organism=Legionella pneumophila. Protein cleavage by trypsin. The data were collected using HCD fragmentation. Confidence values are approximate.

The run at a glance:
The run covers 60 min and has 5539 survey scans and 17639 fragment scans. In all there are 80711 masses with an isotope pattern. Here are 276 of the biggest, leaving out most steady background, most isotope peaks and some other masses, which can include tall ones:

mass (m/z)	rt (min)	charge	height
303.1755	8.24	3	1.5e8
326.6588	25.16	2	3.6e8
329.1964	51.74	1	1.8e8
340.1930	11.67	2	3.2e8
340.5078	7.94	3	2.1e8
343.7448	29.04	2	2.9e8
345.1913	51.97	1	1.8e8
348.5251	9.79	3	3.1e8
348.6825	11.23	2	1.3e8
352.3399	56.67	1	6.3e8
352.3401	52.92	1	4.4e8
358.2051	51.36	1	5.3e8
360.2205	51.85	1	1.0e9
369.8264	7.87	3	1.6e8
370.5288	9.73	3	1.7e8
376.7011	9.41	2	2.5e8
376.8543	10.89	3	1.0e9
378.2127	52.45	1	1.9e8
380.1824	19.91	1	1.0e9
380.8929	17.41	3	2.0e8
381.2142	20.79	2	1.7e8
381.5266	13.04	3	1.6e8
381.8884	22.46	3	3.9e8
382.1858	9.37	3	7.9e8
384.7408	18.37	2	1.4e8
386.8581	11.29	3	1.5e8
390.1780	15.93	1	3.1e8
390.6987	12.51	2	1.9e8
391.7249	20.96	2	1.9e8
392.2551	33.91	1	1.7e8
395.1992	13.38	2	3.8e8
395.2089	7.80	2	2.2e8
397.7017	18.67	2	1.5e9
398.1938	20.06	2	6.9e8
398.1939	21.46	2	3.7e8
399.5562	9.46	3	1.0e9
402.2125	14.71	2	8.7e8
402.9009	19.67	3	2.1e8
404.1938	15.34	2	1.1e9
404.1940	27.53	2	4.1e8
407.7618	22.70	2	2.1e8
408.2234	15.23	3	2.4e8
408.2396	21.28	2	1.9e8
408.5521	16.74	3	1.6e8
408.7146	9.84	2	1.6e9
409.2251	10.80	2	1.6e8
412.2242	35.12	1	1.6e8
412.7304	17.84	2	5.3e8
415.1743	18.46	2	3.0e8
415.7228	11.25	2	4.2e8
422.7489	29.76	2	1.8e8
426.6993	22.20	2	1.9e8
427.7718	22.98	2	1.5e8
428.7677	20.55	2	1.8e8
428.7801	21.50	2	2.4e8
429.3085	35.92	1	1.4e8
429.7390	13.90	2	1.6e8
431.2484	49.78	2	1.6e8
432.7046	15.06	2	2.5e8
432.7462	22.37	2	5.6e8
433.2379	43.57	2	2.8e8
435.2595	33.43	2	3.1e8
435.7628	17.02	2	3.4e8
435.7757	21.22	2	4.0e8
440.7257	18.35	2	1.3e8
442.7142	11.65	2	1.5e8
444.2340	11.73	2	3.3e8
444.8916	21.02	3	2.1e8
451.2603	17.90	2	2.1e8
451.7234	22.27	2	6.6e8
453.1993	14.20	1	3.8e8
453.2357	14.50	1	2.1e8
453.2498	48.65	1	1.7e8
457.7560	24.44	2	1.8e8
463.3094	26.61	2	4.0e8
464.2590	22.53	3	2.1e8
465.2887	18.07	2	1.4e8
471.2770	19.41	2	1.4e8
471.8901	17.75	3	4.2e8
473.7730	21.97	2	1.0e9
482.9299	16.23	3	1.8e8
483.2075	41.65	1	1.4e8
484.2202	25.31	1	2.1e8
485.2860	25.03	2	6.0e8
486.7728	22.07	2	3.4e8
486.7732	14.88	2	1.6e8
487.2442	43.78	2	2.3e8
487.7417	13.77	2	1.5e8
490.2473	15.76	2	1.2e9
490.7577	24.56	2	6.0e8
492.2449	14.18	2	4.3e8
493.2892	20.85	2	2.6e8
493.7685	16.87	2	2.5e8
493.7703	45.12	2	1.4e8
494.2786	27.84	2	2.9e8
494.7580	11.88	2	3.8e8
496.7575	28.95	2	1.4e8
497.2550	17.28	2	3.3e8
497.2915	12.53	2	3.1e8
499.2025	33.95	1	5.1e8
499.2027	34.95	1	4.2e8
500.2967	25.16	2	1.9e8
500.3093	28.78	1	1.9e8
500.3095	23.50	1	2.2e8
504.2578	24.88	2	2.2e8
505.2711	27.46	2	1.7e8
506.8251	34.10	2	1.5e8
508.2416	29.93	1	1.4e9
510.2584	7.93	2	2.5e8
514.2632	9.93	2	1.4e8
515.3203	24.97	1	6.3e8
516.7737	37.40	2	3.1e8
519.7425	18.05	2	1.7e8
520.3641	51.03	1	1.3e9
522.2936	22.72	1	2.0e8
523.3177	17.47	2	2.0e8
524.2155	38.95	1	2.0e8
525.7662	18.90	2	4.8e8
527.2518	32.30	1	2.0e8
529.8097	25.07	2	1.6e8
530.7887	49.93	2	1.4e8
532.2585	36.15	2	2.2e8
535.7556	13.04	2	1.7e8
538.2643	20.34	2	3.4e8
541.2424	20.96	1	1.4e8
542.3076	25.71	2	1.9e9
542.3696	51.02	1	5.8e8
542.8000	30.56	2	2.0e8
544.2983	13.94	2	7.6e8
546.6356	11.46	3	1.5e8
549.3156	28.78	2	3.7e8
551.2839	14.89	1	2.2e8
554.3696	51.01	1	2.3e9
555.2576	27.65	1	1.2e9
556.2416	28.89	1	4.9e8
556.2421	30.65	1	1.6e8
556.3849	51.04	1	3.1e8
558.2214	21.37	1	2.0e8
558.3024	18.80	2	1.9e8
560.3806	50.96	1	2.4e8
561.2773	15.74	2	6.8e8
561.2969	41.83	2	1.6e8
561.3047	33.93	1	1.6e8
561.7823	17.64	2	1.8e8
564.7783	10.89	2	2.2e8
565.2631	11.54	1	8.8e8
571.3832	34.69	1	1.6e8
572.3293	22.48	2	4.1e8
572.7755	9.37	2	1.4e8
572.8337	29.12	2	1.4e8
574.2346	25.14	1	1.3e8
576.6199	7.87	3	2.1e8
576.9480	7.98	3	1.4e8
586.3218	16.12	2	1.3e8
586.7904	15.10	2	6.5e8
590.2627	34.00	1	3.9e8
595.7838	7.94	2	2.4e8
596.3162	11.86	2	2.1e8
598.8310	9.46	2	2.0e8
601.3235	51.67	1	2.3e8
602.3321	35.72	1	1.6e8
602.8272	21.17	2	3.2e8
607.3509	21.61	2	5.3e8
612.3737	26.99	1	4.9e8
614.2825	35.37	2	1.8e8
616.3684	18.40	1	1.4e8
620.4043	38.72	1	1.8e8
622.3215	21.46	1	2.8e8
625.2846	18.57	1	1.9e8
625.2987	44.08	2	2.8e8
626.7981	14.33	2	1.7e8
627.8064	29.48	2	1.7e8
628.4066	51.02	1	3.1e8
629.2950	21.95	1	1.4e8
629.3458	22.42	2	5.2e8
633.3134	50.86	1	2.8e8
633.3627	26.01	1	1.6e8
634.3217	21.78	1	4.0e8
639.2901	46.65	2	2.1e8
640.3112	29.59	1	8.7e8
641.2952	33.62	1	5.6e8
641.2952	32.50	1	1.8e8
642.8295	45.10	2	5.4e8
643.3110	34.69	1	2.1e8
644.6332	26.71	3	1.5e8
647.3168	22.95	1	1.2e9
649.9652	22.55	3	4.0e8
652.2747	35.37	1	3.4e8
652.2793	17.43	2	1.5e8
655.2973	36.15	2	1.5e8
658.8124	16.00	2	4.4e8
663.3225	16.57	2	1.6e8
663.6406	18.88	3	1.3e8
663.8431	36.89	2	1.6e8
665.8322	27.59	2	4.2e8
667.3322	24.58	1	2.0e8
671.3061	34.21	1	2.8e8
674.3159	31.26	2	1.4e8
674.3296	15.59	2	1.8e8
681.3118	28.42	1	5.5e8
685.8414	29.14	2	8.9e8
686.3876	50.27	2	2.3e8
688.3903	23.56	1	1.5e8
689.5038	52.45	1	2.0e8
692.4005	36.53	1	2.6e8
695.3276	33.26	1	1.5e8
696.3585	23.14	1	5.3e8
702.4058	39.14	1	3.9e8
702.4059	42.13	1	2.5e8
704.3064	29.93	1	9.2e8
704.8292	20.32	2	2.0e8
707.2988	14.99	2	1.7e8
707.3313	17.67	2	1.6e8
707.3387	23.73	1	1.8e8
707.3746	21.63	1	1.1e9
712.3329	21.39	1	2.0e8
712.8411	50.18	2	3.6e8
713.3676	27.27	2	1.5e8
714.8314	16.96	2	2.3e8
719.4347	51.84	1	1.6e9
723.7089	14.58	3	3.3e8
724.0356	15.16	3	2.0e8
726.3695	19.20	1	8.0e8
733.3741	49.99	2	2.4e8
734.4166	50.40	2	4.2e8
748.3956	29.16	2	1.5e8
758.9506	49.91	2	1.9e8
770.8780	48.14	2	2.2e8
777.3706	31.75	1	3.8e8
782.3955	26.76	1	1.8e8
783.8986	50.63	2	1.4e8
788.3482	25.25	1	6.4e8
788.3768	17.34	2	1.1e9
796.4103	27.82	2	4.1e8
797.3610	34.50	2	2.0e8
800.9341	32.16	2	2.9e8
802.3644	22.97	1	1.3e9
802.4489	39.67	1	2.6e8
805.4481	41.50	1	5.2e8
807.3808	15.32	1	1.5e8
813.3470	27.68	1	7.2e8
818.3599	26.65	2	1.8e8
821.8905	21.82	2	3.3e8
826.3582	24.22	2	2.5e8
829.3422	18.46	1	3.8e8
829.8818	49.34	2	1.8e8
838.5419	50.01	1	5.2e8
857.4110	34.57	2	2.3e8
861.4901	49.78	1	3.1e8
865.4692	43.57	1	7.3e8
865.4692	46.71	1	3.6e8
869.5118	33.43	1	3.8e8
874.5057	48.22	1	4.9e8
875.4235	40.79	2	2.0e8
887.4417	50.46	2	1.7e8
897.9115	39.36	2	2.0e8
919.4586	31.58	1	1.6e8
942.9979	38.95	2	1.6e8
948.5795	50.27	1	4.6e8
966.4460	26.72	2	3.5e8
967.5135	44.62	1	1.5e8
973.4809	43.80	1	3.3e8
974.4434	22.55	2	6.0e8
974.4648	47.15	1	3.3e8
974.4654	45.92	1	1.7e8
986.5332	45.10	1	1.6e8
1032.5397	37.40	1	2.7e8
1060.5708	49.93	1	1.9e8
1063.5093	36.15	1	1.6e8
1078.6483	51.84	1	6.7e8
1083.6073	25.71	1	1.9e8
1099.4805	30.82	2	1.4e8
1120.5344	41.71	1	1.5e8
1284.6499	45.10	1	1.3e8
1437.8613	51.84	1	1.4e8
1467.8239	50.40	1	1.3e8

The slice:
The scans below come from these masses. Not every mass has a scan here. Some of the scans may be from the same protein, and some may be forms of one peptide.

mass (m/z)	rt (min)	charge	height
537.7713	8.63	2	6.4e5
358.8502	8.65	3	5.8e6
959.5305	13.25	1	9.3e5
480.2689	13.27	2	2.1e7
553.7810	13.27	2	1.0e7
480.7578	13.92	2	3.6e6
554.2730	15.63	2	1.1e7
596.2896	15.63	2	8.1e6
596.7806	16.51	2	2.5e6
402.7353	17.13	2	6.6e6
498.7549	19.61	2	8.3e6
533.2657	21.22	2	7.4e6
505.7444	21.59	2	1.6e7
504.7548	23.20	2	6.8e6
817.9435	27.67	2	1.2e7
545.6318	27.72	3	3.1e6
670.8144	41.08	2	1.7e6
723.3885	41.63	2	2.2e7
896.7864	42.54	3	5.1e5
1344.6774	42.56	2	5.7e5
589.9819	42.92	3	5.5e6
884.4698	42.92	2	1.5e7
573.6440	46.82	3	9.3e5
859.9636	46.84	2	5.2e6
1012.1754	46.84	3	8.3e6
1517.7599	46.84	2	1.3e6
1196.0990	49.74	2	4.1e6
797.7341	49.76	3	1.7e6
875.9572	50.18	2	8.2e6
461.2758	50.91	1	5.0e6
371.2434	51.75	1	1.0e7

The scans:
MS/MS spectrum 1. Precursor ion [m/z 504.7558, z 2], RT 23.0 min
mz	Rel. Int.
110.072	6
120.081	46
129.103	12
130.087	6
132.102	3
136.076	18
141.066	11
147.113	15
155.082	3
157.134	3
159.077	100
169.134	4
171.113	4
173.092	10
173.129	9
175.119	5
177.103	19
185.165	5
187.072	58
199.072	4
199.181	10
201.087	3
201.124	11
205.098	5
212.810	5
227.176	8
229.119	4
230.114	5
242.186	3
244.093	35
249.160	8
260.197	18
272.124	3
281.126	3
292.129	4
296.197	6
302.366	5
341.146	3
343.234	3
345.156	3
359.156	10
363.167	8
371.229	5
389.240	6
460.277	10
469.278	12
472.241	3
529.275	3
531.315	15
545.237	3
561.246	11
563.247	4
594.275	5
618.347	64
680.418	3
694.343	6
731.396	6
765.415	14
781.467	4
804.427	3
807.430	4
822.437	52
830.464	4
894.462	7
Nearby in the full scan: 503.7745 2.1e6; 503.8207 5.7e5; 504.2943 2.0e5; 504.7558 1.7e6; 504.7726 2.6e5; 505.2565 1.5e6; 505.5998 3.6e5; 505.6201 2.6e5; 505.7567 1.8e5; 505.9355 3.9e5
Identified fragments: 147.11 is y1 +K, 260.20 is y2 +L, 389.24 is y3 +E, 460.28 is y4 +A, 531.32 is y5 +A, 618.35 is y6 +S, 765.42 is y7 +F, 822.44 is y8 +G, 187.07 is b2 +DA, 244.09 is b3 +G, 129.10 is y1-H2O, 130.09 is y1-NH3, 242.19 is y2-H2O, 371.23 is y3-H2O, 804.43 is y8-H2O, 159.08 is a2, 173.09 is internal AE-CO, 177.10 is internal GF-CO, 201.09 is internal AE, 205.10 is internal GF, 230.11 is internal SAA, 272.12 is internal AAE, 292.13 is internal GFS, 359.16 is internal SAAE, 363.17 is internal AGFS, 120.08 is Imm-F
Putative peptide: DAGFSAAELK [0.99]
Protein: IcmE protein (icmE, O53087)

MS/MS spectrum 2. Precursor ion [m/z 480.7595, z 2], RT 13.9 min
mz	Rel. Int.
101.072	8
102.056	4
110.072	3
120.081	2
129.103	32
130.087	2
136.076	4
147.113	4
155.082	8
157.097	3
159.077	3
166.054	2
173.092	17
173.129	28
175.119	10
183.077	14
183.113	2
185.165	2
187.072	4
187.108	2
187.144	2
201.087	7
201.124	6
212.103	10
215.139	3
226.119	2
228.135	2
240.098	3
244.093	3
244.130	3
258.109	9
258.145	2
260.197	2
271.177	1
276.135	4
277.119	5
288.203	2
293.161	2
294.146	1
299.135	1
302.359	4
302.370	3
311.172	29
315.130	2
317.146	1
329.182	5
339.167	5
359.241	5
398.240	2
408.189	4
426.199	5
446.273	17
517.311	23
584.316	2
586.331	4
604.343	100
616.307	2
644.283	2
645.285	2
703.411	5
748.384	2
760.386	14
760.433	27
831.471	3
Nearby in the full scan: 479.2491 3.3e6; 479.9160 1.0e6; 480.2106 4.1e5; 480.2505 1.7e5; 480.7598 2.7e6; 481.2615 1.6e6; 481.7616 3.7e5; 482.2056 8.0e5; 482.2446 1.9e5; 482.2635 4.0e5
Identified fragments: 175.12 is y1 +R, 288.20 is y2 +I, 359.24 is y3 +A, 446.27 is y4 +S, 517.31 is y5 +A, 604.34 is y6 +S, 703.41 is y7 +V, 760.43 is y8 +G, 831.47 is y9 +A, 201.09 is b2 +Q[Deamidated]A, 258.11 is b3 +G, 271.18 is y2-NH3, 586.33 is y6-H2O, 183.08 is b2-H2O, 240.10 is b3-H2O, 339.17 is b4-H2O, 426.20 is b5-H2O, 102.06 is a1, 173.09 is a2, 129.10 is internal GV-CO, 157.10 is internal GV, 159.08 is internal SA, 187.11 is internal VS, 226.12 is internal GVS-H2O, 228.14 is internal AGV, 244.13 is internal GVS, 258.15 is internal VSA, 317.15 is internal SASA
Putative peptide: Q[Deamidated]AGVSASAIR [0.99]
Protein: IcmE protein (icmE, O53087)

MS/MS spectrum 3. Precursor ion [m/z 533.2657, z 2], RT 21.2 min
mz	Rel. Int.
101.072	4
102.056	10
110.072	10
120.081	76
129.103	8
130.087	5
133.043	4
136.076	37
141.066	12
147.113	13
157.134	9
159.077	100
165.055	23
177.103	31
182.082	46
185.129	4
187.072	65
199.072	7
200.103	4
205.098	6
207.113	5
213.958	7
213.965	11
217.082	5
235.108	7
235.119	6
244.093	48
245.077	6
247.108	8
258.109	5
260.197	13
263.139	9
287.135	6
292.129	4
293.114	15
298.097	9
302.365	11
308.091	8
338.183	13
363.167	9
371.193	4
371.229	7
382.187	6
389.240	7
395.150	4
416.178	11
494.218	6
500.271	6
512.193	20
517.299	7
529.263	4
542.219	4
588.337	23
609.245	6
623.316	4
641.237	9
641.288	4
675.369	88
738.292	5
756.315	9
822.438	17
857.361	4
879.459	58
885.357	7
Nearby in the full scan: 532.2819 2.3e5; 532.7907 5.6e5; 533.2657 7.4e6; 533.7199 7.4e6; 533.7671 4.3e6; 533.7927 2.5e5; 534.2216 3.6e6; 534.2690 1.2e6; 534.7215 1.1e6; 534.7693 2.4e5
Identified fragments: 147.11 is y1 +K, 260.20 is y2 +L, 389.24 is y3 +E, 517.30 is y4 +Q, 588.34 is y5 +A, 675.37 is y6 +S, 822.44 is y7 +F, 879.46 is y8 +G, 187.07 is b2 +DA, 244.09 is b3 +G, 129.10 is y1-H2O, 130.09 is y1-NH3, 371.23 is y3-H2O, 500.27 is y4-NH3, 159.08 is a2, 177.10 is internal GF-CO, 200.10 is internal AQ, 205.10 is internal GF, 207.11 is internal FS-CO, 235.11 is internal FS, 258.11 is internal QE, 287.14 is internal SAQ, 292.13 is internal GFS, 363.17 is internal AGFS, 371.19 is internal QEL, 416.18 is internal SAQE, 101.07 is Imm-Q, 102.06 is Imm-E, 120.08 is Imm-F
Putative peptide: DAGFSAQELK [0.99]
Protein: IcmE protein (icmE, O53087)

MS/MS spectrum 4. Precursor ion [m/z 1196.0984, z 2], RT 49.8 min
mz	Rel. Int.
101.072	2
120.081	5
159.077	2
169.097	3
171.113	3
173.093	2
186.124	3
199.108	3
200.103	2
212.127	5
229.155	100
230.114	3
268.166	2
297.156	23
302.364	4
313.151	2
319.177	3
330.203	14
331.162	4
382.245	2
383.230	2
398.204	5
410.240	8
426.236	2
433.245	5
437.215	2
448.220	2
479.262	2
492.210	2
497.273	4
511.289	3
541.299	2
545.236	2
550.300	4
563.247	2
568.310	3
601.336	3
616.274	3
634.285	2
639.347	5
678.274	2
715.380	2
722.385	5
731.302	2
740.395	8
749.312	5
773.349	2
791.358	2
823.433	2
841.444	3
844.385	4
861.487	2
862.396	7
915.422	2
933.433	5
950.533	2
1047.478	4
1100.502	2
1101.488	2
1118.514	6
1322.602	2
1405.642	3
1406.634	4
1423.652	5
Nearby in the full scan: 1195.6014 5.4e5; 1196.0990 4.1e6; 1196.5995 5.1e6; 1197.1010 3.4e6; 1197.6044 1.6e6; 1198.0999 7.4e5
Identified fragments: 229.16 is y2 +PL, 330.20 is y3 +T, 200.10 is b3 +AAG, 448.22 is b5 +FT, 563.25 is b6 +D, 634.29 is b7 +A, 749.31 is b8 +D, 862.40 is b9 +L, 933.43 is b10 +A, 1047.48 is b11 +N, 1118.51 is b12 +A, 1322.60 is b14 +GF, 1423.65 is b15 +T, 383.23 is y4-H2O, 541.30 is y6-H2O, 950.53 is y10-H2O, 545.24 is b6-H2O, 616.27 is b7-H2O, 731.30 is b8-H2O, 844.39 is b9-H2O, 915.42 is b10-H2O, 1100.50 is b12-H2O, 1101.49 is b12-NH3, 1405.64 is b15-H2O, 1406.63 is b15-NH3, 159.08 is internal SA, 169.10 is internal PA, 171.11 is internal TP-CO, 173.09 is internal AT, 199.11 is internal TP, 230.11 is internal SAA, 297.16 is internal PAQ, 331.16 is internal SAAT, 398.20 is internal TPAQ, 410.24 is internal PAQI, 497.27 is internal PAQIS, 568.31 is internal PAQISA, 101.07 is Imm-Q, 120.08 is Imm-F
Putative peptide: AAGFTDADLANAGFTPAQISAATPL [0.99]
Protein: IcmE protein (icmE, O53087)

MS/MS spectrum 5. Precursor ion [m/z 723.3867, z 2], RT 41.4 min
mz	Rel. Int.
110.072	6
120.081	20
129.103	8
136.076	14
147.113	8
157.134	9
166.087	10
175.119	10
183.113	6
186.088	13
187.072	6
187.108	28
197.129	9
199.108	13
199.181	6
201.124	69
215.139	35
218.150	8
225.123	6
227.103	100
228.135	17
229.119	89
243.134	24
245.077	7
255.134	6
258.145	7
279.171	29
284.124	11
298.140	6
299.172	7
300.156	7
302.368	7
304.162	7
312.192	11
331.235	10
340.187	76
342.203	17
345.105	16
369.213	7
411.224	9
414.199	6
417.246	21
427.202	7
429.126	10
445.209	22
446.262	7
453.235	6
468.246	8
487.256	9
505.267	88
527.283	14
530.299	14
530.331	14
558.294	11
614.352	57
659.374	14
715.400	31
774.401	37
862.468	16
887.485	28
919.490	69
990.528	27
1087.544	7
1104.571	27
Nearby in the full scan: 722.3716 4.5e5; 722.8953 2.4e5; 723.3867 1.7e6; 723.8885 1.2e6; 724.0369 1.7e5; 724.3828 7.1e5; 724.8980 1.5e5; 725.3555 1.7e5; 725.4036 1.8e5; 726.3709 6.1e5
Identified fragments: 147.11 is y1 +K, 218.15 is y2 +A, 331.24 is y3 +L, 446.26 is y4 +D, 614.35 is y6 +PA, 715.40 is y7 +T, 862.47 is y8 +F, 919.49 is y9 +G, 990.53 is y10 +A, 1104.57 is y11 +N, 229.12 is b2 +DL, 342.20 is b3 +L, 527.28 is b5 +NA, 129.10 is y1-H2O, 487.26 is y10-NH3^2+, 1087.54 is y11-NH3, 201.12 is a2, 284.12 is internal PAD, 299.17 is internal LNA, 300.16 is internal ADL, 468.25 is internal PADLA, 120.08 is Imm-F
Putative peptide: DLLNAGFTPADLAK [0.99]
Protein: IcmE protein (icmE, O53087)

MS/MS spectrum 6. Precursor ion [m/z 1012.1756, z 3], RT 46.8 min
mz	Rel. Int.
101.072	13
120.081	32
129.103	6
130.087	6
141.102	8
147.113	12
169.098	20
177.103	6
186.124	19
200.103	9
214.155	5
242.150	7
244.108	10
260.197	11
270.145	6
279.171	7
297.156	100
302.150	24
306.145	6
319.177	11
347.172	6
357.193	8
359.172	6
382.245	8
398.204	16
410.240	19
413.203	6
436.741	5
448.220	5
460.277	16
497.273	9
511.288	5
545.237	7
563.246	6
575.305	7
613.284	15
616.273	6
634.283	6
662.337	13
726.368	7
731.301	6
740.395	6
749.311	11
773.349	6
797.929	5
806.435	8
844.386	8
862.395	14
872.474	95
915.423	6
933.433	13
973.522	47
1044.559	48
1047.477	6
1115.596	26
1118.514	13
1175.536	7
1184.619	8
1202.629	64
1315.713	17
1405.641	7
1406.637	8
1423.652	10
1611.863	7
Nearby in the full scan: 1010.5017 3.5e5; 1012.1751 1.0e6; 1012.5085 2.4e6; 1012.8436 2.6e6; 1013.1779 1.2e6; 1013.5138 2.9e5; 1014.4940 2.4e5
Against scan 4, the neutral mass is about 643.32 Da heavier. Recurring here: scan 4's b6, b7, b8, b9, b10, b11, b12 and b15. Moved by the same mass: scan 4's y2 to 872.47 (y8 here), y3 to 973.52 (y9 here).
Identified fragments: 147.11 is y1 +K, 260.20 is y2 +I, 460.28 is y4 +AE, 575.31 is y5 +D, 662.34 is y6 +S, 872.47 is y8 +PL, 436.74 is y8^2+, 973.52 is y9 +T, 1044.56 is y10 +A, 1115.60 is y11 +A, 1202.63 is y12 +S, 1315.71 is y13 +I, 1611.86 is y16 +PAQ, 806.44 is y16^2+, 200.10 is b3 +AAG, 347.17 is b4 +F, 448.22 is b5 +T, 563.25 is b6 +D, 634.28 is b7 +A, 749.31 is b8 +D, 862.40 is b9 +L, 933.43 is b10 +A, 1047.48 is b11 +N, 1118.51 is b12 +A, 1175.54 is b13 +G, 1423.65 is b15 +FT, 129.10 is y1-H2O, 130.09 is y1-NH3, 1184.62 is y12-H2O, 797.93 is y16-NH3^2+, 545.24 is b6-H2O, 616.27 is b7-H2O, 731.30 is b8-H2O, 844.39 is b9-H2O, 915.42 is b10-H2O, 1405.64 is b15-H2O, 1406.64 is b15-NH3, 319.18 is a4, 141.10 is internal PA-CO, 169.10 is internal PA, 214.16 is internal QI-CO, 242.15 is internal QI, 270.15 is internal TPA, 297.16 is internal PAQ, 306.15 is internal GFT, 398.20 is internal TPAQ, 410.24 is internal PAQI, 413.20 is internal PLSD, 497.27 is internal PAQIS, 613.28 is internal PLSDAE, 101.07 is Imm-Q, 120.08 is Imm-F
Putative peptide: AAGFTDADLANAGFTPAQISAATPLSDAEIK [0.99]
Protein: IcmE protein (icmE, O53087)

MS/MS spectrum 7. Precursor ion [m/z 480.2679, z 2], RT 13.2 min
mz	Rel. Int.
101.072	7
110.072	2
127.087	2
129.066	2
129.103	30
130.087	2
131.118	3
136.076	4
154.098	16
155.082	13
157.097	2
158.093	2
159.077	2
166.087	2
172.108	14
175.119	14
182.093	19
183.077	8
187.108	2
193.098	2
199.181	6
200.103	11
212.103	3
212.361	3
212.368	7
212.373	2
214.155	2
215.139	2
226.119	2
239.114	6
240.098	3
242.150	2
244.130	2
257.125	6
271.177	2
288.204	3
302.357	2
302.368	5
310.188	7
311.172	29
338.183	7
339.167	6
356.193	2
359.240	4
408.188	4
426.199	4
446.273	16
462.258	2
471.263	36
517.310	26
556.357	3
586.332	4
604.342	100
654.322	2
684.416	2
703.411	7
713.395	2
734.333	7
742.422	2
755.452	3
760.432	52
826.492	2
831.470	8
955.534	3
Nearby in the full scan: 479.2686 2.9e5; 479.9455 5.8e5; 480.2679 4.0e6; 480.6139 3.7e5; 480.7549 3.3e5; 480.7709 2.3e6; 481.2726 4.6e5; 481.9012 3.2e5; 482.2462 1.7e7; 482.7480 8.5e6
Against scan 2, this peptide measures about 0.98 Da lighter. Recurring here: that scan's y2, y3, y4, y5, y6, y7, y8 and y9. Shifted by that mass: that scan's b2 to 200.10, b3 to 257.13.
Identified fragments: 175.12 is y1 +R, 288.20 is y2 +I, 359.24 is y3 +A, 446.27 is y4 +S, 517.31 is y5 +A, 604.34 is y6 +S, 703.41 is y7 +V, 760.43 is y8 +G, 831.47 is y9 +A, 200.10 is b2 +QA, 257.13 is b3 +G, 356.19 is b4 +V, 158.09 is y1-NH3, 271.18 is y2-NH3, 586.33 is y6-H2O, 742.42 is y8-H2O, 182.09 is b2-H2O, 183.08 is b2-NH3, 239.11 is b3-H2O, 240.10 is b3-NH3, 338.18 is b4-H2O, 339.17 is b4-NH3, 426.20 is b5-NH3, 654.32 is b8-H2O, 101.07 is a1, 172.11 is a2, 471.26 is parent-H2O^2+, 129.07 is internal AG, 129.10 is internal GV-CO, 157.10 is internal GV, 159.08 is internal SA, 187.11 is internal VS, 226.12 is internal GVS-H2O, 244.13 is internal GVS
Putative peptide: QAGVSASAIR [0.99]
Protein: IcmE protein (icmE, O53087)

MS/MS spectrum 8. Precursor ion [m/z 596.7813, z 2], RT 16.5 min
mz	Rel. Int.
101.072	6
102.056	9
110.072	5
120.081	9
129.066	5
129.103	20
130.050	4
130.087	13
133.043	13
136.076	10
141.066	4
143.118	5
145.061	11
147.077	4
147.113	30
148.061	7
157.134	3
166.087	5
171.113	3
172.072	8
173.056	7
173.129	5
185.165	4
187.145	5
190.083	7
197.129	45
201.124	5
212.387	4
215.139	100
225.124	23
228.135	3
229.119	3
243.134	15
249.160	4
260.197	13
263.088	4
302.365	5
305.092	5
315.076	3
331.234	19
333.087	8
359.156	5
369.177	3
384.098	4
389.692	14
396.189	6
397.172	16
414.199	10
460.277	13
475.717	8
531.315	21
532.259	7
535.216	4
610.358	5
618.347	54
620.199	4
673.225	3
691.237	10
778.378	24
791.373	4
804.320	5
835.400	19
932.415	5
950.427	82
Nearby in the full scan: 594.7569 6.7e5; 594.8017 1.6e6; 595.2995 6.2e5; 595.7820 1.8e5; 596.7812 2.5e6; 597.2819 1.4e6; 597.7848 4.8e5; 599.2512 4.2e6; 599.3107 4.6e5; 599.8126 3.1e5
Identified fragments: 147.11 is y1 +K, 260.20 is y2 +L, 331.23 is y3 +A, 460.28 is y4 +E, 531.32 is y5 +A, 618.35 is y6 +S, 778.38 is y7 +C[Carbamidomethyl], 389.69 is y7^2+, 835.40 is y8 +G, 950.43 is y9 +N[Deamidated], 475.72 is y9^2+, 532.26 is y10^2+ +L, 243.13 is b2 +EL, 129.10 is y1-H2O, 130.09 is y1-NH3, 932.42 is y9-H2O, 225.12 is b2-H2O, 397.17 is b4-H2O, 102.06 is a1, 215.14 is a2, 145.06 is internal N[Deamidated]G-CO, 173.06 is internal N[Deamidated]G, 201.12 is internal LN[Deamidated]-CO, 229.12 is internal LN[Deamidated], 305.09 is internal GC[Carbamidomethyl]S, 333.09 is internal N[Deamidated]GC[Carbamidomethyl], 359.16 is internal SAEA, 133.04 is Imm-C(cam)
Putative peptide: ELN[Deamidated]GC[Carbamidomethyl]SAEALK [0.99]
Protein: IcmE protein (icmE, O53087)

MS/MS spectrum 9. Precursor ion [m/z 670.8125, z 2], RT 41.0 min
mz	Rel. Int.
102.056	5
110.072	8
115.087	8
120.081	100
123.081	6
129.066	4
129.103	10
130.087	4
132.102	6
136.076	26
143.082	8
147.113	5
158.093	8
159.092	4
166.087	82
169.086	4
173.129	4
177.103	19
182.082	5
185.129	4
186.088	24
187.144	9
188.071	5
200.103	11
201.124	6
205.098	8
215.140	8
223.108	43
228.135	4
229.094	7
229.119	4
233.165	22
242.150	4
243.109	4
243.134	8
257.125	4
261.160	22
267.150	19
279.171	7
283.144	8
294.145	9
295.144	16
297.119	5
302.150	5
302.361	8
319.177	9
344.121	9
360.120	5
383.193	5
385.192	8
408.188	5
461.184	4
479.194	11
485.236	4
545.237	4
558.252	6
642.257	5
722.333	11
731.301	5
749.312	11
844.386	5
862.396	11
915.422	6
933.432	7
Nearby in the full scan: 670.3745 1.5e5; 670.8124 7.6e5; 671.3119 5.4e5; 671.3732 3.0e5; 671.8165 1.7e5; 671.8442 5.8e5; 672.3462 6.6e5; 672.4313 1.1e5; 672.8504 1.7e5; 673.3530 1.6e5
Against scan 4, this peptide measures about 1050.57 Da lighter. The peaks in common include that scan's b3, b8, b9 and b10.
Identified fragments: 166.09 is y1 +F, 223.11 is y2 +G, 294.15 is y3 +A, 408.19 is y4 +N, 143.08 is b2 +AA, 200.10 is b3 +G, 749.31 is b8, 862.40 is b9 +L, 933.43 is b10 +A, 205.10 is y2-H2O, 545.24 is b6-H2O, 731.30 is b8-H2O, 844.39 is b9-H2O, 915.42 is b10-H2O, 115.09 is a2, 129.07 is internal AG, 158.09 is internal AN-CO, 185.13 is internal LA, 186.09 is internal AN, 201.12 is internal DL-CO, 229.12 is internal DL, 243.11 is internal NAG, 257.13 is internal ANA, 120.08 is Imm-F
Putative peptide: AAGFTDADLANAGF [0.99]
Protein: IcmE protein (icmE, O53087)

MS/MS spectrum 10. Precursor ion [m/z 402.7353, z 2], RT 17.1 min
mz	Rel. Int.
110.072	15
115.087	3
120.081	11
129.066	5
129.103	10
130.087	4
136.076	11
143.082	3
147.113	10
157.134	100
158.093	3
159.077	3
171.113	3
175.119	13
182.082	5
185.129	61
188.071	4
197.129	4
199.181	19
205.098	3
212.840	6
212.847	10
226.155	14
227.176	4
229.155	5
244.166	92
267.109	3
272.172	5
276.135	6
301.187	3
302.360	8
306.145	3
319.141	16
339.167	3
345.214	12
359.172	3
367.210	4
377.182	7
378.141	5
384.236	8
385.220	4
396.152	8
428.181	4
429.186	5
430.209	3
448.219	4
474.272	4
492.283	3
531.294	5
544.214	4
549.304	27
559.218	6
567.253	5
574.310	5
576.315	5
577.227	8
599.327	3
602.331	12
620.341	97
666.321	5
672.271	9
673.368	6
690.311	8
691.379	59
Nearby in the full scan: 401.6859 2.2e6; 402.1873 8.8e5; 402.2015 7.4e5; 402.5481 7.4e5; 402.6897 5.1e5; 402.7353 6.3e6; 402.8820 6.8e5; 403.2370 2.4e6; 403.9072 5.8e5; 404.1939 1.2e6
Identified fragments: 147.11 is y1 +K, 244.17 is y2 +P, 345.21 is y3 +T, 492.28 is y4 +F, 549.30 is y5 +G, 620.34 is y6 +A, 691.38 is y7 +A, 185.13 is b2 +LA, 129.10 is y1-H2O, 130.09 is y1-NH3, 226.16 is y2-H2O, 474.27 is y4-H2O, 531.29 is y5-H2O, 602.33 is y6-H2O, 673.37 is y7-H2O, 157.13 is a2, 115.09 is internal AA-CO, 129.07 is internal AG, 143.08 is internal AA, 205.10 is internal GF, 276.14 is internal AGF, 306.15 is internal GFT, 377.18 is internal AGFT, 120.08 is Imm-F
Putative peptide: LAAGFTPK [0.99]
Protein: IcmE protein (icmE, O53087)

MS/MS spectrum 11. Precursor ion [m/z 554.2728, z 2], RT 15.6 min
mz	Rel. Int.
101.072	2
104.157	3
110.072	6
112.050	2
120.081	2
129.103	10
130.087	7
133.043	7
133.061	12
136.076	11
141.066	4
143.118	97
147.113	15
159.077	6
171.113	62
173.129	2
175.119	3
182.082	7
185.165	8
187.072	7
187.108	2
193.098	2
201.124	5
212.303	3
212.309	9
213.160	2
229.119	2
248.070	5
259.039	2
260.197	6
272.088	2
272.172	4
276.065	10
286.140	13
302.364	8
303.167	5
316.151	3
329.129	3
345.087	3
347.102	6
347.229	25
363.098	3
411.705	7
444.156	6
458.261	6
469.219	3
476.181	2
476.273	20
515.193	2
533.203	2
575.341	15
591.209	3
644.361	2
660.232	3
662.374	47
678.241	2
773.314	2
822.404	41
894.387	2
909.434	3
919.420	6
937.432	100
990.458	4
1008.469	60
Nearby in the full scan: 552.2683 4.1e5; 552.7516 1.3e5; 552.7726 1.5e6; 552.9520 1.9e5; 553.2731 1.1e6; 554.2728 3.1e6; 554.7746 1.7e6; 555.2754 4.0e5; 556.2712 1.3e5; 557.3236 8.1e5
Identified fragments: 147.11 is y1 +K, 260.20 is y2 +L, 347.23 is y3 +S, 476.27 is y4 +E, 575.34 is y5 +V, 662.37 is y6 +S, 822.40 is y7 +C[Carbamidomethyl], 411.71 is y7^2+, 937.43 is y8 +D, 469.22 is y8^2+, 1008.47 is y9 +A, 171.11 is b2 +VA, 286.14 is b3 +D, 533.20 is b5 +C[Carbamidomethyl]S, 129.10 is y1-H2O, 130.09 is y1-NH3, 458.26 is y4-H2O, 644.36 is y6-H2O, 919.42 is y8-H2O, 990.46 is y9-H2O, 515.19 is b5-H2O, 143.12 is a2, 159.08 is internal AD-CO, 173.13 is internal SL-CO, 187.07 is internal AD, 187.11 is internal SV, 201.12 is internal SL, 229.12 is internal VE, 248.07 is internal C[Carbamidomethyl]S, 276.07 is internal DC[Carbamidomethyl], 316.15 is internal SVE, 345.09 is internal DC[Carbamidomethyl]S-H2O, 347.10 is internal ADC[Carbamidomethyl], 363.10 is internal DC[Carbamidomethyl]S, 476.18 is internal C[Carbamidomethyl]SVE, 133.04 is Imm-C(cam)
Putative peptide: VADC[Carbamidomethyl]SVESLK [0.99]
Protein: IcmE protein (icmE, O53087)

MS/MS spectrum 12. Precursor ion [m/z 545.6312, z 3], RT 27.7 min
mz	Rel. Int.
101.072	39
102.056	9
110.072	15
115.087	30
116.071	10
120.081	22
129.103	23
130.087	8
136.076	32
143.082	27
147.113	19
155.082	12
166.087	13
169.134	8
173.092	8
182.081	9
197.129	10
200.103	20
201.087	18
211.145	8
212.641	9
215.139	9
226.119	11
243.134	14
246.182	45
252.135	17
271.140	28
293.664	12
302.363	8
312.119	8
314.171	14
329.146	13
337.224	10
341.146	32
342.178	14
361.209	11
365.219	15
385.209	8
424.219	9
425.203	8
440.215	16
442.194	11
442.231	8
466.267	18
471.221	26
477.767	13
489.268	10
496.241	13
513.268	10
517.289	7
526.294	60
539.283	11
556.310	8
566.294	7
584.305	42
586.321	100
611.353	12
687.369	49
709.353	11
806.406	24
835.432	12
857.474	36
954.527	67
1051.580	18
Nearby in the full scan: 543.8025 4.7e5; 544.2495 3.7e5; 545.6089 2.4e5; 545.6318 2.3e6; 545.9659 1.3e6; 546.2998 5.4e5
Identified fragments: 147.11 is y1 +K, 246.18 is y2 +V, 361.21 is y3 +D, 489.27 is y4 +Q, 586.32 is y5 +P, 293.66 is y5^2+, 687.37 is y6 +T, 857.47 is y8 +GI, 954.53 is y9 +P, 477.77 is y9^2+, 1051.58 is y10 +P, 526.29 is y10^2+, 143.08 is b2 +AA, 271.14 is b3 +Q, 342.18 is b4 +A, 471.22 is b5 +E, 584.31 is b6 +L, 835.43 is b9 +PPG, 129.10 is y1-H2O, 130.09 is y1-NH3, 517.29 is y10-H2O^2+, 566.29 is b6-H2O, 115.09 is a2, 556.31 is a6, 155.08 is internal PG, 173.09 is internal AE-CO, 197.13 is internal IT-H2O, 200.10 is internal AQ, 201.09 is internal AE, 211.15 is internal LP, 215.14 is internal IT, 226.12 is internal PQ, 243.13 is internal EL, 252.14 is internal PPG, 314.17 is internal AEL, 329.15 is internal QAE, 341.15 is internal PQD, 365.22 is internal LPPG, 440.22 is internal PQDV, 442.19 is internal TPQD, 442.23 is internal QAEL, 466.27 is internal PPGIT, 101.07 is Imm-Q, 102.06 is Imm-E
Putative peptide: AAQAELPPGITPQDVK [0.99]
Protein: IcmE protein (icmE, O53087)

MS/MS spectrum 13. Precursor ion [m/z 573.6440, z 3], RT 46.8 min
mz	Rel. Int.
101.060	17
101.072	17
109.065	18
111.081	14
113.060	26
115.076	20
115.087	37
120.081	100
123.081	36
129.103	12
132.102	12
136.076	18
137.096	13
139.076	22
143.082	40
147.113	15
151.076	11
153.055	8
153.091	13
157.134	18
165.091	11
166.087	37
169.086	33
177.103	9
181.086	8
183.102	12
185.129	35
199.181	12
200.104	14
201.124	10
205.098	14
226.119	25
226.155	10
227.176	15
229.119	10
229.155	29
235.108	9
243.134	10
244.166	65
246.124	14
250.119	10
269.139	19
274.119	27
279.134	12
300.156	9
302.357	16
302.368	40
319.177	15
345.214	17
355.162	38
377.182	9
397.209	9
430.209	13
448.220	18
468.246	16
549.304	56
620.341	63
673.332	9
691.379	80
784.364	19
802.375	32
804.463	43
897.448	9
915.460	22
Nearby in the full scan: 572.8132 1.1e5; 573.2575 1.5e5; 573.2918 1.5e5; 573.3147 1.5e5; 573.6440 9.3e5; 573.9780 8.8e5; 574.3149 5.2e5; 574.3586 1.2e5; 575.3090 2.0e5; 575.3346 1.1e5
Against scan 10, the neutral mass is about 914.45 Da heavier. Recurring here: scan 10's y1, y2, y3, y5, y6 and y7.
Identified fragments: 147.11 is y1 +K, 244.17 is y2 +P, 345.21 is y3 +T, 549.30 is y5 +GF, 620.34 is y6 +A, 691.38 is y7 +A, 804.46 is y8 +L, 143.08 is b2 +AA, 200.10 is b3 +G, 448.22 is b5 +FT, 673.33 is b7 +PQ, 802.38 is b8 +E, 915.46 is b9 +L, 129.10 is y1-H2O, 226.16 is y2-H2O, 430.21 is b5-H2O, 784.36 is b8-H2O, 897.45 is b9-H2O, 115.09 is a2, 157.13 is internal LA-CO, 177.10 is internal GF-CO, 185.13 is internal LA, 199.18 is internal LL-CO, 205.10 is internal GF, 226.12 is internal PQ, 227.18 is internal LL, 243.13 is internal EL, 355.16 is internal PQE, 377.18 is internal AGFT, 468.25 is internal PQEL, 101.07 is Imm-Q, 120.08 is Imm-F
Putative peptide: AAGFTPQELLAAGFTPK [0.99]
Protein: IcmE protein (icmE, O53087)

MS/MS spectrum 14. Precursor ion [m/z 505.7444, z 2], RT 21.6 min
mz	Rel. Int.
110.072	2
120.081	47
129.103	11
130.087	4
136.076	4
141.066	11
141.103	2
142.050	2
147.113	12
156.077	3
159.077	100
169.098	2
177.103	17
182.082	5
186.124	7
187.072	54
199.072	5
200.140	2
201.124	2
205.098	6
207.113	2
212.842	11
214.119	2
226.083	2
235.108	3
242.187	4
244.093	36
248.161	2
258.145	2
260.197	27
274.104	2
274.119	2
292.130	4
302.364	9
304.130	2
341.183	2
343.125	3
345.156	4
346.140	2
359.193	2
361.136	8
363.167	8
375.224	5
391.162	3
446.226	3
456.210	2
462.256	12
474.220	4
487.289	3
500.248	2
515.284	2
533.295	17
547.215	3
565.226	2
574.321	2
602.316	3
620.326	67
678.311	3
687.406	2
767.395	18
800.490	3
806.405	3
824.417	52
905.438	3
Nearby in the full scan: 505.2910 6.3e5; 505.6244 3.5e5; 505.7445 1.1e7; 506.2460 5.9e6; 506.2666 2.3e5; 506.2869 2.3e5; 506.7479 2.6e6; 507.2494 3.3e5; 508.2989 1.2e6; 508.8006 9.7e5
Identified fragments: 147.11 is y1 +K, 260.20 is y2 +L, 375.22 is y3 +D, 462.26 is y4 +S, 533.30 is y5 +A, 620.33 is y6 +S, 767.40 is y7 +F, 824.42 is y8 +G, 187.07 is b2 +DA, 244.09 is b3 +G, 391.16 is b4 +F, 129.10 is y1-H2O, 130.09 is y1-NH3, 242.19 is y2-H2O, 515.28 is y5-H2O, 258.15 is y5-H2O^2+, 602.32 is y6-H2O, 806.41 is y8-H2O, 226.08 is b3-H2O, 159.08 is a2, 363.17 is a4, 177.10 is internal GF-CO, 205.10 is internal GF, 207.11 is internal FS-CO, 235.11 is internal FS, 274.10 is internal ASD, 274.12 is internal GFS-H2O, 292.13 is internal GFS, 361.14 is internal SASD, 120.08 is Imm-F
Putative peptide: DAGFSASDLK [0.99]
Protein: IcmE protein (icmE, O53087)

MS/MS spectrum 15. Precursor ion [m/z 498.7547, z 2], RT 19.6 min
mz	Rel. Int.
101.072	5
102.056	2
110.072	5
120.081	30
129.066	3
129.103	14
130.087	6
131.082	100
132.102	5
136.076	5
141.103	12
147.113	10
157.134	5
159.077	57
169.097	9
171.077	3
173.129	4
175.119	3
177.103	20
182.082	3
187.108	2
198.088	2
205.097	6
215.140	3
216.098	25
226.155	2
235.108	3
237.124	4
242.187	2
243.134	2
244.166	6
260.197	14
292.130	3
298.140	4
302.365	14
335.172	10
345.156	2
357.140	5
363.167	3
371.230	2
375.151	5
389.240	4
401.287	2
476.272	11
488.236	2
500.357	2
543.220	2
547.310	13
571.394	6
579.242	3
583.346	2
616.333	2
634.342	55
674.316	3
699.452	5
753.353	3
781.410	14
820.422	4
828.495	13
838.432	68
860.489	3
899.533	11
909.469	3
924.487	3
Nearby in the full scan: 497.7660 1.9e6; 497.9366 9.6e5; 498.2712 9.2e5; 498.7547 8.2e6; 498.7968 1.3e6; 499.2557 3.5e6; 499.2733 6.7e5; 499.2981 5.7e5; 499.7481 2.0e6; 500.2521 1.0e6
Identified fragments: 147.11 is y1 +K, 260.20 is y2 +L, 389.24 is y3 +E, 476.27 is y4 +S, 547.31 is y5 +A, 634.34 is y6 +S, 781.41 is y7 +F, 838.43 is y8 +G, 909.47 is y9 +A, 159.08 is b2 +SA, 216.10 is b3 +G, 363.17 is b4 +F, 129.10 is y1-H2O, 130.09 is y1-NH3, 242.19 is y2-H2O, 371.23 is y3-H2O, 616.33 is y6-H2O, 820.42 is y8-H2O, 198.09 is b3-H2O, 345.16 is b4-H2O, 131.08 is a2, 335.17 is a4, 101.07 is internal AG-CO, 129.07 is internal AG, 177.10 is internal GF-CO, 205.10 is internal GF, 215.14 is internal EL-CO, 235.11 is internal FS, 243.13 is internal EL, 292.13 is internal GFS, 375.15 is internal SASE, 102.06 is Imm-E, 120.08 is Imm-F
Putative peptide: SAGFSASELK [0.99]
Protein: IcmE protein (icmE, O53087)

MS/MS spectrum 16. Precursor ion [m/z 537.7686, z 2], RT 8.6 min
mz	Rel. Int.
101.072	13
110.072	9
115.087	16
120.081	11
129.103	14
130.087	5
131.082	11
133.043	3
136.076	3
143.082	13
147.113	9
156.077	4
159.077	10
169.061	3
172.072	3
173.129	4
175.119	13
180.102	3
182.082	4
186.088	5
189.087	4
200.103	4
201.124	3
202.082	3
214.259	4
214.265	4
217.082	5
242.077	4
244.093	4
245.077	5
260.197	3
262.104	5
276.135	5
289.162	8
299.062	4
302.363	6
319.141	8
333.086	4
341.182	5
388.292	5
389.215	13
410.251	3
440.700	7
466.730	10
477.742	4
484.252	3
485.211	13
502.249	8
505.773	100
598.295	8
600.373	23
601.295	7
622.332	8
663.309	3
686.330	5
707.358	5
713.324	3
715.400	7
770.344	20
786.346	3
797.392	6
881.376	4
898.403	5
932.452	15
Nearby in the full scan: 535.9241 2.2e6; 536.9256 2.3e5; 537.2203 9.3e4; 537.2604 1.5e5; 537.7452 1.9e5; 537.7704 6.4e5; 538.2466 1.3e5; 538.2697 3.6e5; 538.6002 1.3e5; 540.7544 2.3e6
Identified fragments: 147.11 is y1 +K, 260.20 is y2 +L, 388.29 is y3 +K, 600.37 is y5 +PD, 715.40 is y6 +D, 932.45 is y8 +GC[Carbamidomethyl], 466.73 is y8^2+, 502.25 is y9^2+ +A, 143.08 is b2 +AA, 200.10 is b3 +G, 129.10 is y1-H2O, 130.09 is y1-NH3, 115.09 is a2, 333.09 is internal GC[Carbamidomethyl]D, 341.18 is internal PDK, 133.04 is Imm-C(cam)
Putative peptide: AAGC[Carbamidomethyl]DPDKLK [0.99]
Protein: IcmE protein (icmE, O53087)

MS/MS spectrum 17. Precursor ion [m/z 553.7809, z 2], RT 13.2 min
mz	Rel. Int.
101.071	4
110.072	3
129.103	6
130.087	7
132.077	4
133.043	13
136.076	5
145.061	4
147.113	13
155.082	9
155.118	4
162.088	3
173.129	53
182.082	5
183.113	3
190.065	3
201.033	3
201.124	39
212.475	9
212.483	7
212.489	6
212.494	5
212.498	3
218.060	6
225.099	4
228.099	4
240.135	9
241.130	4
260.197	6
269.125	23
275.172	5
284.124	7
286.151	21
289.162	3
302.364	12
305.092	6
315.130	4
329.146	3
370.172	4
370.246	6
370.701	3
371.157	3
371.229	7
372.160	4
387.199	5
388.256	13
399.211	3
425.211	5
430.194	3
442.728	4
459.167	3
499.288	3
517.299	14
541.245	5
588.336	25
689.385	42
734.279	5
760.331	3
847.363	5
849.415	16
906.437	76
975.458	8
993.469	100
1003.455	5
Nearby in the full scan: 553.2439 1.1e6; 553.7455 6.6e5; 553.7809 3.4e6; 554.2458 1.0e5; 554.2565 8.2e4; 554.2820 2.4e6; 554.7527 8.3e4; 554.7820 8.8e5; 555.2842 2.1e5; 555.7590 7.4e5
Identified fragments: 147.11 is y1 +K, 260.20 is y2 +L, 388.26 is y3 +Q, 517.30 is y4 +E, 588.34 is y5 +A, 689.39 is y6 +T, 849.42 is y7 +C[Carbamidomethyl], 425.21 is y7^2+, 906.44 is y8 +G, 993.47 is y9 +S, 201.12 is b2 +IS, 847.36 is b8, 129.10 is y1-H2O, 130.09 is y1-NH3, 370.25 is y3-H2O, 371.23 is y3-NH3, 499.29 is y4-H2O, 975.46 is y9-H2O, 183.11 is b2-H2O, 240.14 is b3-H2O, 173.13 is a2, 145.06 is internal SG, 190.07 is internal GC[Carbamidomethyl]-CO, 218.06 is internal GC[Carbamidomethyl], 305.09 is internal SGC[Carbamidomethyl], 329.15 is internal AEQ, 430.19 is internal TAEQ, 101.07 is Imm-Q, 133.04 is Imm-C(cam)
Putative peptide: ISGC[Carbamidomethyl]TAEQLK [0.99]
Protein: IcmE protein (icmE, O53087)

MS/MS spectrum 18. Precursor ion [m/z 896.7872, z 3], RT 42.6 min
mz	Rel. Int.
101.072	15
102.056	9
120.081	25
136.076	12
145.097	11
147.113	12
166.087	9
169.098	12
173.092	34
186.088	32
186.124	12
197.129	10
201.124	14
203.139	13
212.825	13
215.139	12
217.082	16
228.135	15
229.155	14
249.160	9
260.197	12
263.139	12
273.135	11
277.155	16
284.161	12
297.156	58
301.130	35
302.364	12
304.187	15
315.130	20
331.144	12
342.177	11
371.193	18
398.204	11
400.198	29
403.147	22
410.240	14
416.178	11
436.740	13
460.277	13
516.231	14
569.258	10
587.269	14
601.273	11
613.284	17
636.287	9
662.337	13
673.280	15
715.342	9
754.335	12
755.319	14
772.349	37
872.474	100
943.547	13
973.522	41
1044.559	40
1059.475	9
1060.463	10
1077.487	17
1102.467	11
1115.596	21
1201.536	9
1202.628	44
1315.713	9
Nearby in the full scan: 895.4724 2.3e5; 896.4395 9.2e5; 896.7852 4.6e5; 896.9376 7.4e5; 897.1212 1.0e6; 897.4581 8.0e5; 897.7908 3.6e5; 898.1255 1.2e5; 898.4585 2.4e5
Against scan 6, this peptide measures about 346.17 Da lighter. The peaks in common include scan 6's y6, y8, y8^2+, y9, y10, y11, y12 and y13. Moved by the same mass: scan 6's b6 to 217.08 (b2 here), b8 to 403.15 (b4 here), b9 to 516.23 (b5 here), b10 to 587.27 (b6 here), b12 to 772.35 (b8 here).
Identified fragments: 147.11 is y1 +K, 260.20 is y2 +I, 460.28 is y4 +AE, 662.34 is y6 +SD, 872.47 is y8 +PL, 436.74 is y8^2+, 973.52 is y9 +T, 1044.56 is y10 +A, 1115.60 is y11 +A, 1202.63 is y12 +S, 1315.71 is y13 +I, 217.08 is b2 +TD, 403.15 is b4 +AD, 516.23 is b5 +L, 587.27 is b6 +A, 772.35 is b8 +NA, 1077.49 is b11 +GFT, 569.26 is b6-H2O, 754.34 is b8-H2O, 755.32 is b8-NH3, 1059.48 is b11-H2O, 1060.46 is b11-NH3, 145.10 is internal AT-CO, 169.10 is internal PA, 173.09 is internal AT, 186.09 is internal AN, 201.12 is internal IS, 297.16 is internal PAQ, 371.19 is internal ADLA, 398.20 is internal TPAQ, 410.24 is internal PAQI, 613.28 is internal PLSDAE, 101.07 is Imm-Q, 102.06 is Imm-E, 120.08 is Imm-F
Putative peptide: TDADLANAGFTPAQISAATPLSDAEIK [0.99]
Protein: IcmE protein (icmE, O53087)

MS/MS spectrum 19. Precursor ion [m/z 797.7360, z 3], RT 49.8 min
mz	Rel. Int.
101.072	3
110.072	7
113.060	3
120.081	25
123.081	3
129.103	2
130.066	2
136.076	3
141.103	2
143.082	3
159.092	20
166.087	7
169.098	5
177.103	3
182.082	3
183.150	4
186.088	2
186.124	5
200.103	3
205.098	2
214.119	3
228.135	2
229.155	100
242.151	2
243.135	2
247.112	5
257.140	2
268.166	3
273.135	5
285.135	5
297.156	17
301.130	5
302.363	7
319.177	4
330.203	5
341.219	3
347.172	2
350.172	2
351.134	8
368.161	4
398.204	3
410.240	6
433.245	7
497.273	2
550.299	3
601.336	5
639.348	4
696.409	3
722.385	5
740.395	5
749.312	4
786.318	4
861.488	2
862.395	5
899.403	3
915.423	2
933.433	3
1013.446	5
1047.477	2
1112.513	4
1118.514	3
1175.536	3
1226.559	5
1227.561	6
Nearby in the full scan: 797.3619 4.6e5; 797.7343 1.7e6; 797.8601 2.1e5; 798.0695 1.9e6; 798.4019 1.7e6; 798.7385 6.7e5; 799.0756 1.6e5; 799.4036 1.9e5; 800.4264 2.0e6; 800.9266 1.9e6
The same neutral mass as scan 4, in a different charge state and at about the same time. Shared peaks include that scan's b3, b8, b9, b10, b11, b12, y2 and y3.
Identified fragments: 229.16 is y2 +PL, 330.20 is y3 +T, 143.08 is b2 +AA, 200.10 is b3 +G, 347.17 is b4 +F, 749.31 is b8, 862.40 is b9 +L, 933.43 is b10 +A, 1047.48 is b11 +N, 1118.51 is b12 +A, 1175.54 is b13 +G, 915.42 is b10-H2O, 319.18 is a4, 141.10 is internal PA-CO, 169.10 is internal PA, 177.10 is internal GF-CO, 186.09 is internal AN, 205.10 is internal GF, 242.15 is internal QI, 297.16 is internal PAQ, 398.20 is internal TPAQ, 410.24 is internal PAQI, 497.27 is internal PAQIS, 101.07 is Imm-Q, 120.08 is Imm-F
Putative peptide: AAGFTDADLANAGFTPAQISAATPL [0.90]
Protein: IcmE protein (icmE, O53087)

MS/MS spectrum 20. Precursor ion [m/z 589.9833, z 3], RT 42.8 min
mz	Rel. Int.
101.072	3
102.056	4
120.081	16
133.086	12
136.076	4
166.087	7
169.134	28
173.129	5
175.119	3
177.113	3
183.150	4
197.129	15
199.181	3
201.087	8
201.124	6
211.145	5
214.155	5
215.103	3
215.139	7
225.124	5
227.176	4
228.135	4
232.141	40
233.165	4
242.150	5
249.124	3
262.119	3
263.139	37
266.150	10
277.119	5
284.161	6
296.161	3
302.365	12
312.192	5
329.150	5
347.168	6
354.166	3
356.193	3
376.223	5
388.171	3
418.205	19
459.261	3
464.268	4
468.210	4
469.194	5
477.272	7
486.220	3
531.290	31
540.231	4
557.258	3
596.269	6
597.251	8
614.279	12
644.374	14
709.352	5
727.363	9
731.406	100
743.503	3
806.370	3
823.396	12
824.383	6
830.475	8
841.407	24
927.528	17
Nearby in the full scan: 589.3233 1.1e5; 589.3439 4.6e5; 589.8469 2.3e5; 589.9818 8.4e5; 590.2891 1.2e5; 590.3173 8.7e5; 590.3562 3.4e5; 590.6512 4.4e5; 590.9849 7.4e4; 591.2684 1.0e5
Identified fragments: 175.12 is y1 +R, 232.14 is y2 +G, 347.17 is y3 +D, 418.21 is y4 +A, 531.29 is y5 +I, 266.15 is y5^2+, 644.37 is y6 +I, 731.41 is y7 +S, 830.48 is y8 +V, 927.53 is y9 +P, 464.27 is y9^2+, 242.15 is b2 +QL, 486.22 is b4 +ED, 557.26 is b5 +A, 614.28 is b6 +G, 727.36 is b7 +L, 841.41 is b8 +N, 225.12 is b2-NH3, 354.17 is b3-NH3, 468.21 is b4-H2O, 469.19 is b4-NH3, 540.23 is b5-NH3, 596.27 is b6-H2O, 597.25 is b6-NH3, 709.35 is b7-H2O, 823.40 is b8-H2O, 824.38 is b8-NH3, 101.07 is a1, 214.16 is a2, 169.13 is internal PV-CO, 173.13 is internal SI-CO, 197.13 is internal PV, 199.18 is internal II-CO, 201.12 is internal SI, 227.18 is internal II, 228.14 is internal LN, 284.16 is internal PVS, 356.19 is internal AGLN, 102.06 is Imm-E
Putative peptide: QLEDAGLNPVSIIADGR [0.99]
Protein: IcmE protein (icmE, O53087)

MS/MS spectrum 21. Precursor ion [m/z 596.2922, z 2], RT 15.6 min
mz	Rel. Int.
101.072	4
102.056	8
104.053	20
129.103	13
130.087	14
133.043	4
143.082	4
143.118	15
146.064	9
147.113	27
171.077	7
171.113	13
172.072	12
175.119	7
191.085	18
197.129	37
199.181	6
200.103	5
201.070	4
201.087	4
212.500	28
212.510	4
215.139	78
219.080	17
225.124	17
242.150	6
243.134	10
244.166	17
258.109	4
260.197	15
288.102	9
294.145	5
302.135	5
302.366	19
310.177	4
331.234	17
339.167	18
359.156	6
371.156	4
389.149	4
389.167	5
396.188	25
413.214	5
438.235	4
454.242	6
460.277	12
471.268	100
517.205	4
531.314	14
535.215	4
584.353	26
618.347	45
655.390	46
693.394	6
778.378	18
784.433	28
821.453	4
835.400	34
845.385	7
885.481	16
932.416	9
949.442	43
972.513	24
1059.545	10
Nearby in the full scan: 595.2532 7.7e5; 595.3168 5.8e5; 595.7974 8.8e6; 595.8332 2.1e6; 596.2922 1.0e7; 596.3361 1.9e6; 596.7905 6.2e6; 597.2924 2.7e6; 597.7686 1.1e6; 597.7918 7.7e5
Against scan 8, the neutral mass is about 0.98 Da lighter. Recurring here: that scan's y1, y2, y3, y4, y5, y6, y7 and y8. Shifted by that mass: scan 8's y9 to 949.44.
Identified fragments: 147.11 is y1 +K, 260.20 is y2 +L, 331.23 is y3 +A, 460.28 is y4 +E, 531.31 is y5 +A, 618.35 is y6 +S, 778.38 is y7 +C[Carbamidomethyl], 835.40 is y8 +G, 949.44 is y9 +N, 243.13 is b2 +EL, 129.10 is y1-H2O, 130.09 is y1-NH3, 932.42 is y9-NH3, 225.12 is b2-H2O, 339.17 is b3-H2O, 396.19 is b4-H2O, 102.06 is a1, 215.14 is a2, 359.16 is internal SAEA, 133.04 is Imm-C(cam)
Putative peptide: ELNGC[Carbamidomethyl]SAEALK [0.90]
Protein: IcmE protein (icmE, O53087)

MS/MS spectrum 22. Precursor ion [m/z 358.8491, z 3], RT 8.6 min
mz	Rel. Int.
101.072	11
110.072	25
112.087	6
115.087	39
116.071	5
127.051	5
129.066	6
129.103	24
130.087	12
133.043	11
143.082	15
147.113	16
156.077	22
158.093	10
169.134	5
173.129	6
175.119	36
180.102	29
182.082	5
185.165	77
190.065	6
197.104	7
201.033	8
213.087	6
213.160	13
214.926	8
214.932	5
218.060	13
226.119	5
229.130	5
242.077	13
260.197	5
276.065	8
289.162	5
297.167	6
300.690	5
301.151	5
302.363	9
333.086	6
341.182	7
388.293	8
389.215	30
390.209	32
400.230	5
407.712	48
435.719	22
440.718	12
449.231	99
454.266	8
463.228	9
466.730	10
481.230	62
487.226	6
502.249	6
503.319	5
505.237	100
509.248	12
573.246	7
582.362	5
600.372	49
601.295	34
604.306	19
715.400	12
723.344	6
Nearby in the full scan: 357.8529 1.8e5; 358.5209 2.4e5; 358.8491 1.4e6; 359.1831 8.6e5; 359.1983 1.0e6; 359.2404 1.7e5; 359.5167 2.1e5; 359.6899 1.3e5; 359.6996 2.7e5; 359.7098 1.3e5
Same neutral mass as scan 16, at another charge and at about the same time. Recurring here: scan 16's b2, y1, y2, y3, y5, y6, y8^2+ and y9^2+.
Identified fragments: 147.11 is y1 +K, 260.20 is y2 +L, 388.29 is y3 +K, 503.32 is y4 +D, 600.37 is y5 +P, 300.69 is y5^2+, 715.40 is y6 +D, 466.73 is y8^2+ +GC[Carbamidomethyl], 502.25 is y9^2+ +A, 143.08 is b2 +AA, 129.10 is y1-H2O, 130.09 is y1-NH3, 582.36 is y5-H2O, 115.09 is a2, 133.04 is Imm-C(cam)
Putative peptide: AAGC[Carbamidomethyl]DPDKLK [0.99]
Protein: IcmE protein (icmE, O53087)

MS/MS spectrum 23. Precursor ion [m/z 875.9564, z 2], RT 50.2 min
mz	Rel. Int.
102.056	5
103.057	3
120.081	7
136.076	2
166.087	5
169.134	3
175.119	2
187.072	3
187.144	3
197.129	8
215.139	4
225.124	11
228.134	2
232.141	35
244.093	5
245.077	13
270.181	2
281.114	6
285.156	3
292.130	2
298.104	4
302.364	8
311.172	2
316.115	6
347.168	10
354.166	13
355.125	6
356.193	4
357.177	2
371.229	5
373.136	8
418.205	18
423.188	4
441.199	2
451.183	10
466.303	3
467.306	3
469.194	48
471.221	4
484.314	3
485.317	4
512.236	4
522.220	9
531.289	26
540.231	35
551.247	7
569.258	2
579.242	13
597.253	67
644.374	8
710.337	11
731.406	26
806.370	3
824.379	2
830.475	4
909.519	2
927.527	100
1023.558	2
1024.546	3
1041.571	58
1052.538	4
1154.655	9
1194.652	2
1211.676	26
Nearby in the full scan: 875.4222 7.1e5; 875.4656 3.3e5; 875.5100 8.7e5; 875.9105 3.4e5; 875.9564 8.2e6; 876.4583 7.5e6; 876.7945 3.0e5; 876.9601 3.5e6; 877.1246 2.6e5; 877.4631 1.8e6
Relative to scan 20, the neutral mass is about 17.03 Da lighter. Recurring here: scan 20's y2, y3, y4, y5, y6, y7, y8 and y9. Moved by the same mass: that scan's b2 to 225.12, b4 to 469.19, b5 to 540.23, b6 to 597.25, b7 to 710.34.
Identified fragments: 175.12 is y1 +R, 232.14 is y2 +G, 347.17 is y3 +D, 418.21 is y4 +A, 531.29 is y5 +I, 644.37 is y6 +I, 731.41 is y7 +S, 830.48 is y8 +V, 927.53 is y9 +P, 1041.57 is y10 +N, 1154.66 is y11 +L, 1211.68 is y12 +G, 225.12 is b2 +[Gln->pyro-Glu]-QL, 354.17 is b3 +E, 469.19 is b4 +D, 540.23 is b5 +A, 597.25 is b6 +G, 710.34 is b7 +L, 824.38 is b8 +N, 909.52 is y9-H2O, 1023.56 is y10-H2O, 1024.55 is y10-NH3, 1194.65 is y12-NH3, 451.18 is b4-H2O, 522.22 is b5-H2O, 579.24 is b6-H2O, 806.37 is b8-H2O, 197.13 is a2, 441.20 is a4, 512.24 is a5, 569.26 is a6, 187.07 is internal DA, 228.13 is internal LN, 244.09 is internal DAG, 245.08 is internal ED, 285.16 is internal GLN, 298.10 is internal EDA-H2O, 311.17 is internal NPV, 316.12 is internal EDA, 356.19 is internal AGLN, 357.18 is internal DAGL, 373.14 is internal EDAG, 102.06 is Imm-E
Putative peptide: [Gln->pyro-Glu]-QLEDAGLNPVSIIADGR [0.99]
Protein: IcmE protein (icmE, O53087)

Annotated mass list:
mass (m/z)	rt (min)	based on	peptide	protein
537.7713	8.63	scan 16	AAGC[Carbamidomethyl]DPDKLK	icmE
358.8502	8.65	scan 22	AAGC[Carbamidomethyl]DPDKLK	icmE
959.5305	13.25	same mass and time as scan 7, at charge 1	QAGVSASAIR	icmE
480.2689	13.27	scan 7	QAGVSASAIR	icmE
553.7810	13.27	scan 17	ISGC[Carbamidomethyl]TAEQLK	icmE
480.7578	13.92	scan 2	Q[Deamidated]AGVSASAIR	icmE
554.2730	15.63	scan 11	VADC[Carbamidomethyl]SVESLK	icmE
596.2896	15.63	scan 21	ELNGC[Carbamidomethyl]SAEALK	icmE
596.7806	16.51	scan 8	ELN[Deamidated]GC[Carbamidomethyl]SAEALK	icmE
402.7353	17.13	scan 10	LAAGFTPK	icmE
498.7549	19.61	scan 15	SAGFSASELK	icmE
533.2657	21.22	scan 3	DAGFSAQELK	icmE
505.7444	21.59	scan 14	DAGFSASDLK	icmE
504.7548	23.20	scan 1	DAGFSAAELK	icmE
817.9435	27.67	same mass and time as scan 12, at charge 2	AAQAELPPGITPQDVK	icmE
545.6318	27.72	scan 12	AAQAELPPGITPQDVK	icmE
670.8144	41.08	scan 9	AAGFTDADLANAGF	icmE
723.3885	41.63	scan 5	DLLNAGFTPADLAK	icmE
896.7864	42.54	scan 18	TDADLANAGFTPAQISAATPLSDAEIK	icmE
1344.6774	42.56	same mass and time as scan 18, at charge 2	TDADLANAGFTPAQISAATPLSDAEIK	icmE
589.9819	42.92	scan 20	QLEDAGLNPVSIIADGR	icmE
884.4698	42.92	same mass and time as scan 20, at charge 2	QLEDAGLNPVSIIADGR	icmE
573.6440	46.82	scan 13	AAGFTPQELLAAGFTPK	icmE
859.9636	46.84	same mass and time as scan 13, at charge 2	AAGFTPQELLAAGFTPK	icmE
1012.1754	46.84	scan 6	AAGFTDADLANAGFTPAQISAATPLSDAEIK	icmE
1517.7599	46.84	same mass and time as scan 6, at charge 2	AAGFTDADLANAGFTPAQISAATPLSDAEIK	icmE
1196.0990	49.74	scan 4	AAGFTDADLANAGFTPAQISAATPL	icmE
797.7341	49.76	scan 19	AAGFTDADLANAGFTPAQISAATPL	icmE
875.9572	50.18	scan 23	[Gln->pyro-Glu]-QLEDAGLNPVSIIADGR	icmE
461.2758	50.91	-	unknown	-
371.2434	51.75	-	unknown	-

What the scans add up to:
- Scans 1, 2, 3, 4, 5, 6, 7, 8, 9, 10, 11, 12, 13, 14, 15, 16, 17, 18, 19, 20, 21, 22 and 23: 18 peptides of IcmE protein (icmE, O53087). These scans cover residues 280-289, 291-300, 338-351, 361-376, 411-451, 465-475, 486-529, 594-603, 614-623, 664-673 and 694-703 of its 1048 residues.